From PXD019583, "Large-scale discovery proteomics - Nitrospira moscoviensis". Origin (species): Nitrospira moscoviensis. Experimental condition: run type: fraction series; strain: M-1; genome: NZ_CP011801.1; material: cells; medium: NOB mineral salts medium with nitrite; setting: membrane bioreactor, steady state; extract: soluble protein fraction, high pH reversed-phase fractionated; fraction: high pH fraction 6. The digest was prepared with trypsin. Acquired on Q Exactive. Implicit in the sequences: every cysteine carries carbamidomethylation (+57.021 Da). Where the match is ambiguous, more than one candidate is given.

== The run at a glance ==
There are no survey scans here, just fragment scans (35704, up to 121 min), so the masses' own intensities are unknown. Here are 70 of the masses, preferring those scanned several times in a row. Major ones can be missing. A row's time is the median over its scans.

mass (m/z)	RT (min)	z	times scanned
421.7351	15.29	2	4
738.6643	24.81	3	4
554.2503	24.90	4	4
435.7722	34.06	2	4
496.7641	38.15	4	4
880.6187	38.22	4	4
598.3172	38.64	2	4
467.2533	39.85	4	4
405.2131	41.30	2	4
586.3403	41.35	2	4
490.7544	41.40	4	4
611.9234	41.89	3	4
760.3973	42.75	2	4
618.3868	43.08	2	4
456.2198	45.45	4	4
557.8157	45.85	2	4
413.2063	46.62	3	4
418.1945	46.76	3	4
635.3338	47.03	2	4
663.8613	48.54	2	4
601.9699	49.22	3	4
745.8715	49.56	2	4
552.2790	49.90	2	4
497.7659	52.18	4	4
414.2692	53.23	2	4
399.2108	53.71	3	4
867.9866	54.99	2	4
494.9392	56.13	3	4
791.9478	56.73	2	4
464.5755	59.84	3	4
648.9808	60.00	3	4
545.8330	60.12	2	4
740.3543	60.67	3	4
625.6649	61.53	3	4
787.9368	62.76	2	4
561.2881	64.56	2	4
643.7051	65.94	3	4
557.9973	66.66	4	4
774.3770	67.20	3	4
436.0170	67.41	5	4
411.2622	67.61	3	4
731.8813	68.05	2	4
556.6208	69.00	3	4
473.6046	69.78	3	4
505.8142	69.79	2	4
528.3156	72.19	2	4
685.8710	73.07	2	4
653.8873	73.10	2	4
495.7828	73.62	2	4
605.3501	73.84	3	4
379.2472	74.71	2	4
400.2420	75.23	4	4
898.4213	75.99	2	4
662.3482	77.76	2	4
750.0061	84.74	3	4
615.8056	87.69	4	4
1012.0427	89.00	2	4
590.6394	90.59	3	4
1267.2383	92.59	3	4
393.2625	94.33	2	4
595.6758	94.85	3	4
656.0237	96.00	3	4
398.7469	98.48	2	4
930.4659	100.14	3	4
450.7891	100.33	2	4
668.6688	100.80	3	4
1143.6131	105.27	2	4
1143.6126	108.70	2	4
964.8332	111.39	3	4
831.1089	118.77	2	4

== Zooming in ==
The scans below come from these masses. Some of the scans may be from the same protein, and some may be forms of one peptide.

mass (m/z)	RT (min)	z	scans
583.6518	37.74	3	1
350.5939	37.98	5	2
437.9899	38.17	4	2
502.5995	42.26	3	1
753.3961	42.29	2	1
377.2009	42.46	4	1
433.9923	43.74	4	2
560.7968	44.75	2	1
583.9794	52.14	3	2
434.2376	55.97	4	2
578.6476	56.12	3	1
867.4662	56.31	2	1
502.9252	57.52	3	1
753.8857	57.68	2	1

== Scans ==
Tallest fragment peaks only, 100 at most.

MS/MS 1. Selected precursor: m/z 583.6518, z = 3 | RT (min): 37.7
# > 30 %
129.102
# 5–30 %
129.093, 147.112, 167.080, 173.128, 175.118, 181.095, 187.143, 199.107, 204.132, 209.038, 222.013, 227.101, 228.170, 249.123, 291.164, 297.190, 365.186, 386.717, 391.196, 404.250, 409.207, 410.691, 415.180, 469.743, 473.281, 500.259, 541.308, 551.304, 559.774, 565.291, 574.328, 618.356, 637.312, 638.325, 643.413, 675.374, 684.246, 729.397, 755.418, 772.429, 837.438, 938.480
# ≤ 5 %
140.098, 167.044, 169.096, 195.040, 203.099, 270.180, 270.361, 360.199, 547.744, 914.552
Fragment ions: 147.112 y1, 204.132 y2, 291.164 y3, 404.250 y4, 541.308 y5, 228.170 b2, 129.102 y1-H2O, 638.325 y12-H2O++
Ranking: {"VKLDNGHM[Oxidation]ILAHISGK": "90%"}
Source protein: Translation initiation factor IF-1 (infA, A0A0K2GAM5)

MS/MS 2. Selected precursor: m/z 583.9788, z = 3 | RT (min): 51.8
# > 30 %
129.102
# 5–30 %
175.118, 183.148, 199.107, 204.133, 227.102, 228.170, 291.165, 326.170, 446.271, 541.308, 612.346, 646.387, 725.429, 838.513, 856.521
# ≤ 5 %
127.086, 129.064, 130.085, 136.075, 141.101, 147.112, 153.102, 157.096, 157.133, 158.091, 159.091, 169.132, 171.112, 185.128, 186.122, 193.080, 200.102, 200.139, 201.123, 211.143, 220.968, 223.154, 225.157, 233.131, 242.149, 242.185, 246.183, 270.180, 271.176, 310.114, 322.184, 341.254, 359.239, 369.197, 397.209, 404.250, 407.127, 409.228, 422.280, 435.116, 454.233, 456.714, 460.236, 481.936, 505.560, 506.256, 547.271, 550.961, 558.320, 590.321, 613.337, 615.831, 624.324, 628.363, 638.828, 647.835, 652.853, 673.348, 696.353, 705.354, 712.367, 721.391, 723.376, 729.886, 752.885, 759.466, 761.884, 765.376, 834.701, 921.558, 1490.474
Compared with scan 1, this peptide measures about 0.98 Da heavier. The peaks in common include scan 1's b2, y1, y2, y3, y4 and y5.
Fragment ions: 147.112 y1, 204.133 y2, 291.165 y3, 404.250 y4, 541.308 y5, 612.346 y6, 725.429 y7, 838.513 y8, 590.321 y11++, 647.835 y12++, 705.354 y13++, 761.884 y14++, 550.961 y15+++, 228.170 b2, 341.254 b3, 765.376 b7, 456.714 b8++, 129.102 y1-H2O, 130.085 y1-NH3, 186.122 y2-H2O, 558.320 y11-CH4SO++, 615.831 y12-CH4SO++, 638.828 y12-H2O++, 673.348 y13-CH4SO++, 729.886 y14-CH4SO++, 752.885 y14-H2O++, 211.143 b2-NH3, 721.391 b13-H2O++, 310.114 int N[Deamidated]GH, 322.184 int LAH
Ranking: {"VKLDN[Deamidated]GHM[Oxidation]ILAHISGK": "98%"}
Source protein: Translation initiation factor IF-1 (infA, A0A0K2GAM5)

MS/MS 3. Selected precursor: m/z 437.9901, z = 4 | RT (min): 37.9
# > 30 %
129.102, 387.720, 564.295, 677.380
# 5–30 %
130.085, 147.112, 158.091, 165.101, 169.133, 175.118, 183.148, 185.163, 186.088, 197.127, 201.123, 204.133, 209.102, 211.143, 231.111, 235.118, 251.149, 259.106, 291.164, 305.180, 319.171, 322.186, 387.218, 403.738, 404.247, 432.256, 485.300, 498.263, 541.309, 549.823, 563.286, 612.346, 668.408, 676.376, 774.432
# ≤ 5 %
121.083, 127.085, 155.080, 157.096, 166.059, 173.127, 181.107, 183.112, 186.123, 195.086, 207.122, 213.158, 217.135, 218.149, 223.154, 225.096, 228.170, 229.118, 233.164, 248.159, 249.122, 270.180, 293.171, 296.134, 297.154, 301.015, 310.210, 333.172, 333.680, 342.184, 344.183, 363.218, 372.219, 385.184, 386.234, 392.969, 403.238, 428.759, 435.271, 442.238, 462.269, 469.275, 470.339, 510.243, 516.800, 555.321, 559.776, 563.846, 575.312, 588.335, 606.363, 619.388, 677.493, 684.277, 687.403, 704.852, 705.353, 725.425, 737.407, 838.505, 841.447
Same neutral mass as scan 1, in a different charge state and at about the same time. Recurring here: that scan's b2, y1, y2, y3, y4 and y5.
Fragment ions: 147.112 y1, 204.133 y2, 291.164 y3, 404.247 y4, 541.309 y5, 181.107 y5+++, 612.346 y6, 725.425 y7, 363.218 y7++, 838.505 y8, 704.852 y13++, 228.170 b2, 342.184 b9+++, 129.102 y1-H2O, 130.085 y1-NH3, 186.123 y2-H2O, 386.234 y4-H2O, 387.218 y4-NH3, 211.143 b2-NH3, 705.353 y13++ isotope
Ranking: {"VKLDNGHM[Oxidation]ILAHISGK": "99%"}
Source protein: Translation initiation factor IF-1 (infA, A0A0K2GAM5)
Probable co-eluting peptide: VPLMIGSR (2+, m/z 436.75): 175.118 y1, 197.127 b2, 310.210 b3, 319.171 y3, 432.256 y4, 676.376 y6

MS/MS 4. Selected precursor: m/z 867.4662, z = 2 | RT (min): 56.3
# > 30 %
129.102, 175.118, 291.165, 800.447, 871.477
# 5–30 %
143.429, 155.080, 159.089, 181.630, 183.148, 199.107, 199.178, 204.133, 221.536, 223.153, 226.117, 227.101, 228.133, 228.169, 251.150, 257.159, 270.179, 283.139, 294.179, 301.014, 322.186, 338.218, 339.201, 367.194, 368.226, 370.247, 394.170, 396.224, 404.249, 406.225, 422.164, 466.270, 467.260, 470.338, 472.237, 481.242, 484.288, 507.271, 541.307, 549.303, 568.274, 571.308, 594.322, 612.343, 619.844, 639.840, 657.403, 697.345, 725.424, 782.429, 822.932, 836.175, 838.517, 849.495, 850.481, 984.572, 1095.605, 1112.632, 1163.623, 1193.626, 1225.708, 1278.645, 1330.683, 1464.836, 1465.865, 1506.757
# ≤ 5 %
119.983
Against scan 2, this peptide measures about 16.00 Da lighter. Shared peaks include scan 2's b2, y2, y3, y4, y5, y6, y7 and y8. Moved by the same mass, divided by the ion's charge: that scan's y12++ to 639.840, y13++ to 697.345.
Fragment ions: 204.133 y2, 291.165 y3, 404.249 y4, 541.307 y5, 612.343 y6, 725.424 y7, 838.517 y8, 1163.623 y11, 1278.645 y12, 639.840 y12++, 697.345 y13++, 1506.757 y14, 228.169 b2, 571.308 b5, 1193.626 b11, 1330.683 b12, 129.102 y1-H2O, 594.322 y6-H2O, 322.186 int LAH, 472.237 int KLDN[Deamidated]
Ranking: {"VKLDN[Deamidated]GHMILAHISGK": "99%"}
Source protein: Translation initiation factor IF-1 (infA, A0A0K2GAM5)

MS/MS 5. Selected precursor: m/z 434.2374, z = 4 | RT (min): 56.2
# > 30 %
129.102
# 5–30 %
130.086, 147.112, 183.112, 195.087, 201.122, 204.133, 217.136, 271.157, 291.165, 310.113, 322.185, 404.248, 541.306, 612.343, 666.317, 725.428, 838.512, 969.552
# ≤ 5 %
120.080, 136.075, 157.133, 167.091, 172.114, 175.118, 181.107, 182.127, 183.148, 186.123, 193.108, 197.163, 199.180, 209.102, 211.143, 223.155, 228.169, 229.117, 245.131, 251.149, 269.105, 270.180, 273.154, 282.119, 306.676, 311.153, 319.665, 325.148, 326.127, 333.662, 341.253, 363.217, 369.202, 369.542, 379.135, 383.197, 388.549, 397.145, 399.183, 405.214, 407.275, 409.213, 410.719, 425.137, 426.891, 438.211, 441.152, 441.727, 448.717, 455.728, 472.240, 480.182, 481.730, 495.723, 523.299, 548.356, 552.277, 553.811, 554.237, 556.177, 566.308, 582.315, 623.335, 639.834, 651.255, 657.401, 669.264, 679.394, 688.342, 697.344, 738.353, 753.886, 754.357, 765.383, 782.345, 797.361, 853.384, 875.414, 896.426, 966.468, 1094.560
Same neutral mass as scan 4, at another charge and at about the same time. Recurring here: that scan's y3, y4, y5, y6, y7, y8, y12++ and y13++.
Fragment ions: 147.112 y1, 204.133 y2, 291.165 y3, 404.248 y4, 541.306 y5, 271.157 y5++, 181.107 y5+++, 612.343 y6, 306.676 y6++, 725.428 y7, 363.217 y7++, 838.512 y8, 969.552 y9, 553.811 y10++, 369.542 y10+++, 582.315 y11++, 388.549 y11+++, 639.834 y12++, 426.891 y12+++, 697.344 y13++, 753.886 y14++, 228.169 b2, 341.253 b3, 765.383 b7, 383.197 b7++, 896.426 b8, 448.717 b8++, 129.102 y1-H2O, 130.086 y1-NH3, 186.123 y2-H2O, 273.154 y3-H2O, 523.299 y5-H2O, 688.342 y13-H2O++, 211.143 b2-NH3, 310.113 int N[Deamidated]GH, 322.185 int LAH, 326.127 int GHM, 425.137 int DN[Deamidated]GH, 441.152 int N[Deamidated]GHM, 472.240 int KLDN[Deamidated]
Ranking: {"VKLDN[Deamidated]GHMILAHISGK": "98%"}
Source protein: Translation initiation factor IF-1 (infA, A0A0K2GAM5)

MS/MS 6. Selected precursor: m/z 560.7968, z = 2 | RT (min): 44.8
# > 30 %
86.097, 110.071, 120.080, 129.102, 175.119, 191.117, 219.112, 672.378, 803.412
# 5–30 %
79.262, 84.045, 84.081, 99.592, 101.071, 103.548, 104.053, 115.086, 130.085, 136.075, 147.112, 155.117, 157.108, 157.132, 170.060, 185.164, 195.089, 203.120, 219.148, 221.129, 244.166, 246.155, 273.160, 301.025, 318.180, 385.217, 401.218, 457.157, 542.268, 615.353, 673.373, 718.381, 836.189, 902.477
Fragment ions: 175.119 y1, 246.155 y2, 615.353 y6, 672.378 y7, 803.412 y8, 902.477 y9, 219.112 b2, 318.180 b3, 157.108 y1-H2O, 191.117 a2, 104.053 immonium M, 120.080 immonium F
Ranking: {"AFVMGGNVVAR": "99%"}
Source protein: Porin (NITMOv2_4596, A0A0K2GJ45)

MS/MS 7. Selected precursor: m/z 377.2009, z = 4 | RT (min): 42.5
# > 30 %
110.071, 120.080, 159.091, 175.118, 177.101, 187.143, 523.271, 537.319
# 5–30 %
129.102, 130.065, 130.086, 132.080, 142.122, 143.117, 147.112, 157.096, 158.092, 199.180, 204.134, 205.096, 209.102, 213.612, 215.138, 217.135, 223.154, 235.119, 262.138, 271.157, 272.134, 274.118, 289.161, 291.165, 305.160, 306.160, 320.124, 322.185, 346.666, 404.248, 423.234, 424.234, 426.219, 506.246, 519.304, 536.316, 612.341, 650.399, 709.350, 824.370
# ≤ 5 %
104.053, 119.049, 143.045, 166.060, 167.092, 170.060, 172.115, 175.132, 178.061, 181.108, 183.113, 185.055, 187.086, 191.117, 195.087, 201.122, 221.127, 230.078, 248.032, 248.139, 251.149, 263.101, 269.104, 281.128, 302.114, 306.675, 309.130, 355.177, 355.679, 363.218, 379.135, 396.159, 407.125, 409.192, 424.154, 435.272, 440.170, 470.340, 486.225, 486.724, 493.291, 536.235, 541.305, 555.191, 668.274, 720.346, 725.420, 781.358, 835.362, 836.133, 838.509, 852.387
Relative to scan 4, the neutral mass is about 228.14 Da lighter. Recurring here: that scan's y2, y3, y4, y5, y6, y7 and y8.
Fragment ions: 147.112 y1, 204.134 y2, 291.165 y3, 404.248 y4, 541.305 y5, 271.157 y5++, 181.108 y5+++, 612.341 y6, 306.675 y6++, 725.420 y7, 363.218 y7++, 838.509 y8, 668.274 b6, 781.358 b7, 129.102 y1-H2O, 130.086 y1-NH3, 201.122 a2, 104.053 immonium M, 110.071 immonium H
Ranking: {"LDNGHMILAHISGK": "90%"}
Source protein: Translation initiation factor IF-1 (infA, A0A0K2GAM5)
Probable co-eluting peptide: VGFDWPHNR (3+, m/z 376.52): 157.096 b2, 175.118 y1, 289.161 y2, 426.219 y3, 523.271 y4, 709.350 y5, 824.370 y6

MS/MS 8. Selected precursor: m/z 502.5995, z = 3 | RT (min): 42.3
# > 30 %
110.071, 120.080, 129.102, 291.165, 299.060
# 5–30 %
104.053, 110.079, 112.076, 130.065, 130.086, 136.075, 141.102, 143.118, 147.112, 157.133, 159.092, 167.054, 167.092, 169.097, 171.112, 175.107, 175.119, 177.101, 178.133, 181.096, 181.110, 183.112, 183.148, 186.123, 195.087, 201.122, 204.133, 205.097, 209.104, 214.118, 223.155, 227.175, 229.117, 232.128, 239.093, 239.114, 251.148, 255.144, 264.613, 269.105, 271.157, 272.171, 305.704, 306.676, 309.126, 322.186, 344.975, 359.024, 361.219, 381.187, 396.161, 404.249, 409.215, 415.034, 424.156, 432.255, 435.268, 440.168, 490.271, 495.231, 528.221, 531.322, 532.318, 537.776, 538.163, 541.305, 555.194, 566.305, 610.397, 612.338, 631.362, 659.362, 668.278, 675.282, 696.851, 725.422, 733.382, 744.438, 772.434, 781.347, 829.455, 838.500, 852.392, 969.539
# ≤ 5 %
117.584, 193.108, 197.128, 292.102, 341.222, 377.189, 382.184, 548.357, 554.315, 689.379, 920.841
The same neutral mass as scan 7, at another charge and at about the same time. The peaks in common include that scan's y3, y4, y5, y5++, y6, y6++, y7 and y8.
Fragment ions: 147.112 y1, 204.133 y2, 291.165 y3, 404.249 y4, 541.305 y5, 271.157 y5++, 612.338 y6, 306.676 y6++, 725.422 y7, 838.500 y8, 969.539 y9, 696.851 y13++, 229.117 b2, 668.278 b6, 129.102 y1-H2O, 130.086 y1-NH3, 186.123 y2-H2O, 382.184 b7-H2O++, 201.122 a2, 309.126 int NGH, 322.186 int LAH, 409.215 int AHIS, 424.156 int DNGH, 435.268 int ILAH, 440.168 int NGHM, 104.053 immonium M, 110.071 immonium H
Ranking: {"LDNGHMILAHISGK": "99%"}
Source protein: Translation initiation factor IF-1 (infA, A0A0K2GAM5)
Probable co-eluting peptide: HSGVM[Oxidation]FVSDVAVSR (3+, m/z 502.91): 175.119 y1, 361.219 y3, 381.187 b4, 432.255 y4, 528.221 b5, 531.322 y5, 733.382 y7

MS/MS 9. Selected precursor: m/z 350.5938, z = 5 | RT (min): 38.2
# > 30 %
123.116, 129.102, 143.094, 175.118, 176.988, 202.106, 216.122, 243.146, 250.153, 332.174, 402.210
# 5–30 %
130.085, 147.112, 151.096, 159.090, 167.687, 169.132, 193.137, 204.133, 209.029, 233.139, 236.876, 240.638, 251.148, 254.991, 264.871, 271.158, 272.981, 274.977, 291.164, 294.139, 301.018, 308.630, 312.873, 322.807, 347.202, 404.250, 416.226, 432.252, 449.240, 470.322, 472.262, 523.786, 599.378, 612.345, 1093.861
Same neutral mass as scan 1, in a different charge state and at about the same time. Shared peaks include that scan's y1, y2, y3 and y4.
Fragment ions: 147.112 y1, 204.133 y2, 291.164 y3, 404.250 y4, 271.158 y5++, 612.345 y6, 449.240 b12+++, 129.102 y1-H2O, 130.085 y1-NH3
Ranking: {"VKLDNGHM[Oxidation]ILAHISGK": "90%"}
Source protein: Translation initiation factor IF-1 (infA, A0A0K2GAM5)

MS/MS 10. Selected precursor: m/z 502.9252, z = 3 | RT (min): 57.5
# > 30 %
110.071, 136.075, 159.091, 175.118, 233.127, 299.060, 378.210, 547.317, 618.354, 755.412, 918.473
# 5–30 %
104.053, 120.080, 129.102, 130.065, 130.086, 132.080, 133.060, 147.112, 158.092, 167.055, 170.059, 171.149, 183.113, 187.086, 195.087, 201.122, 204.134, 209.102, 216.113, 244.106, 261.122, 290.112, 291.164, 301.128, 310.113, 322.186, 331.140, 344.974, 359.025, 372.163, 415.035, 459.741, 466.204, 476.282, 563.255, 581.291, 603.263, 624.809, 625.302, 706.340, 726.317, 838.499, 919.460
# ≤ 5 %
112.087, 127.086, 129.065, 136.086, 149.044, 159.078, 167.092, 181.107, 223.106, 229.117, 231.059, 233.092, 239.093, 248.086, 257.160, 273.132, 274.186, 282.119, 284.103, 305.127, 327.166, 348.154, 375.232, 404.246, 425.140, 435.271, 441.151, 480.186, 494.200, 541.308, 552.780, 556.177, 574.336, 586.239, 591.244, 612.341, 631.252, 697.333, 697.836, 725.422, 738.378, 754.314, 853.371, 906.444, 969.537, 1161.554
Against scan 8, the neutral mass is about 0.98 Da heavier. The peaks in common include scan 8's y2, y3, y4, y5, y6, y7, y8 and y9. Moved by the same mass, divided by the ion's charge: that scan's y13++ to 697.333.
Fragment ions: 147.112 y1, 204.134 y2, 291.164 y3, 404.246 y4, 541.308 y5, 612.341 y6, 725.422 y7, 838.499 y8, 969.537 y9, 697.333 y13++, 229.117 b2, 129.102 y1-H2O, 130.086 y1-NH3, 476.282 y9-H2O++, 201.122 a2, 104.053 immonium M, 110.071 immonium H, 697.836 y13++ isotope
Ranking: {"LDN[Deamidated]GHMILAHISGK": "90%"}
Source protein: Translation initiation factor IF-1 (infA, A0A0K2GAM5)

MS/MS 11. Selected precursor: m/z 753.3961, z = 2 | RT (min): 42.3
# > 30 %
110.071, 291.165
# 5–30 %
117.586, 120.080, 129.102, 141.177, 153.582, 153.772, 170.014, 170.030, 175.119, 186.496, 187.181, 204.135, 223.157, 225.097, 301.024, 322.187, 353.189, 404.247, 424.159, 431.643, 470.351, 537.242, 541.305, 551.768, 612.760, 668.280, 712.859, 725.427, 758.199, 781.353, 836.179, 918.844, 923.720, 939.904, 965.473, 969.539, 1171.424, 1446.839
The same neutral mass as scan 8, at another charge and at about the same time. Shared peaks include that scan's b6, y2, y3, y4, y5, y7 and y9.
Fragment ions: 204.135 y2, 291.165 y3, 404.247 y4, 541.305 y5, 725.427 y7, 969.539 y9, 537.242 b5, 668.280 b6, 781.353 b7, 965.473 b9, 551.768 b10++, 129.102 y1-H2O, 322.187 int LAH, 110.071 immonium H
Ranking: {"LDNGHMILAHISGK": "99%"}
Source protein: Translation initiation factor IF-1 (infA, A0A0K2GAM5)

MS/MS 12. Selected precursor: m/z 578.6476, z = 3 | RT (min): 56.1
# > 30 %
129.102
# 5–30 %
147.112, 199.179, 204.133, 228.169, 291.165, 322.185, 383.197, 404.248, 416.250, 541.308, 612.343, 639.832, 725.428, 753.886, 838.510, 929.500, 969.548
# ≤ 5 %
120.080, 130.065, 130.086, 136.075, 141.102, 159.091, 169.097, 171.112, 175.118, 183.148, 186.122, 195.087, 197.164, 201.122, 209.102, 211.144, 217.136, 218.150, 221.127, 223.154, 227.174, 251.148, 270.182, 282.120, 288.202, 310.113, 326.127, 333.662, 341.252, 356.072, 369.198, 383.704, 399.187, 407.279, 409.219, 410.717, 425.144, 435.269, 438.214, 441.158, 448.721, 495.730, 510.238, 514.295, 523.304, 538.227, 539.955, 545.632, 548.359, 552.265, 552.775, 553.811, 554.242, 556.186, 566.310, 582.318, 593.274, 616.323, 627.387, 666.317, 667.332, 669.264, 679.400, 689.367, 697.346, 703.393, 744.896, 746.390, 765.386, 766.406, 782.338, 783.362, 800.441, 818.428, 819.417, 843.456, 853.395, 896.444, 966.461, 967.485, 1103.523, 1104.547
Same neutral mass as scan 5, at another charge and at about the same time. Shared peaks include scan 5's y7, y8, y9, y10++, y11++, y12++, y13++ and y14++.
Fragment ions: 147.112 y1, 204.133 y2, 291.165 y3, 404.248 y4, 541.308 y5, 612.343 y6, 725.428 y7, 838.510 y8, 969.548 y9, 553.811 y10++, 582.318 y11++, 639.832 y12++, 697.346 y13++, 753.886 y14++, 228.169 b2, 341.252 b3, 765.386 b7, 383.197 b7++, 129.102 y1-H2O, 130.086 y1-NH3, 186.122 y2-H2O, 211.144 b2-NH3, 310.113 int N[Deamidated]GH, 322.185 int LAH, 326.127 int GHM, 409.219 int AHIS, 435.269 int ILAH
Ranking: {"VKLDN[Deamidated]GHMILAHISGK": "99%"}
Source protein: Translation initiation factor IF-1 (infA, A0A0K2GAM5)

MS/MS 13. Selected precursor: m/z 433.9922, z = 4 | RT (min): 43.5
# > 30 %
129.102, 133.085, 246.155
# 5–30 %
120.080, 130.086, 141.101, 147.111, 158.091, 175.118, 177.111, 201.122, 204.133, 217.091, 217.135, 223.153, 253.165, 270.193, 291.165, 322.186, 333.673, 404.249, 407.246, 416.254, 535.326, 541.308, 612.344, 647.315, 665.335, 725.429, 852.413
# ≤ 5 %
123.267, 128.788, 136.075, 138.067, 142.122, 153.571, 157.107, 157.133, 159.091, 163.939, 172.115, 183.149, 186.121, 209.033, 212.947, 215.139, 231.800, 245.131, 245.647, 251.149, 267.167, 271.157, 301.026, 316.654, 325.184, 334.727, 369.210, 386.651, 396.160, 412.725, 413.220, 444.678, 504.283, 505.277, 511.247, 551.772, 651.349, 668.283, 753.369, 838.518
Relative to scan 4, the neutral mass is about 0.98 Da lighter. Recurring here: scan 4's y2, y3, y4, y5, y6, y7 and y8.
Fragment ions: 147.111 y1, 204.133 y2, 291.165 y3, 404.249 y4, 541.308 y5, 271.157 y5++, 612.344 y6, 725.429 y7, 838.518 y8, 129.102 y1-H2O, 130.086 y1-NH3, 186.121 y2-H2O
Ranking: {"VKLDNGHMILAHISGK": "90%"}
Source protein: Translation initiation factor IF-1 (infA, A0A0K2GAM5)

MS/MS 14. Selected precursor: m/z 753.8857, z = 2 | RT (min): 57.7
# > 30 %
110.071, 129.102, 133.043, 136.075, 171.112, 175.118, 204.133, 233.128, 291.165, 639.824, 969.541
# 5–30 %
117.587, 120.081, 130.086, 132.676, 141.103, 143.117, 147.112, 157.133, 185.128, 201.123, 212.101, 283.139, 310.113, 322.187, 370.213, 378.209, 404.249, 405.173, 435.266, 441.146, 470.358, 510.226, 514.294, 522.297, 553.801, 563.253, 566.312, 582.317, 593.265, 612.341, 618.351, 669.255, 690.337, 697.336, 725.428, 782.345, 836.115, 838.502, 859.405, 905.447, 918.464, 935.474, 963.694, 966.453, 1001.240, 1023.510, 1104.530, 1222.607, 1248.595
The same neutral mass as scan 10, in a different charge state and at about the same time. The peaks in common include that scan's y2, y3, y4, y6, y7, y8, y9 and y13++.
Fragment ions: 147.112 y1, 204.133 y2, 291.165 y3, 404.249 y4, 612.341 y6, 725.428 y7, 838.502 y8, 969.541 y9, 553.801 y10++, 582.317 y11++, 639.824 y12++, 697.336 y13++, 669.255 b6, 782.345 b7, 966.453 b9, 129.102 y1-H2O, 130.086 y1-NH3, 201.123 a2, 157.133 int LA-CO, 185.128 int LA, 310.113 int N[Deamidated]GH, 322.187 int LAH, 435.266 int ILAH, 110.071 immonium H
Ranking: {"LDN[Deamidated]GHMILAHISGK": "98%"}
Source protein: Translation initiation factor IF-1 (infA, A0A0K2GAM5)

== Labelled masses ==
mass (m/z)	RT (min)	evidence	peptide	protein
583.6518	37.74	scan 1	VKLDNGHM[Oxidation]ILAHISGK	infA
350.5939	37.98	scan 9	VKLDNGHM[Oxidation]ILAHISGK	infA
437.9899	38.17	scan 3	VKLDNGHM[Oxidation]ILAHISGK	infA
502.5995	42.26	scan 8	LDNGHMILAHISGK	infA
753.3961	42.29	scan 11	LDNGHMILAHISGK	infA
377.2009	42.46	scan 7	LDNGHMILAHISGK	infA
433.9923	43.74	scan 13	VKLDNGHMILAHISGK	infA
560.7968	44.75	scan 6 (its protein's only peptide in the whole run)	AFVMGGNVVAR	Porin (A0A0K2GJ45) (rests on one peptide)
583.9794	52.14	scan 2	VKLDN[Deamidated]GHM[Oxidation]ILAHISGK	infA
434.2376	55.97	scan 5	VKLDN[Deamidated]GHMILAHISGK	infA
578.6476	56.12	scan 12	VKLDN[Deamidated]GHMILAHISGK	infA
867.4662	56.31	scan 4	VKLDN[Deamidated]GHMILAHISGK	infA
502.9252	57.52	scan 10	LDN[Deamidated]GHMILAHISGK	infA
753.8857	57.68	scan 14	LDN[Deamidated]GHMILAHISGK	infA

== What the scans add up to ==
- Scans 1, 2, 3, 4, 5, 7, 8, 9, 10, 11, 12, 13 and 14: 2 peptides of Translation initiation factor IF-1 (infA, A0A0K2GAM5). These scans cover residues 24-39 of its 72 residues.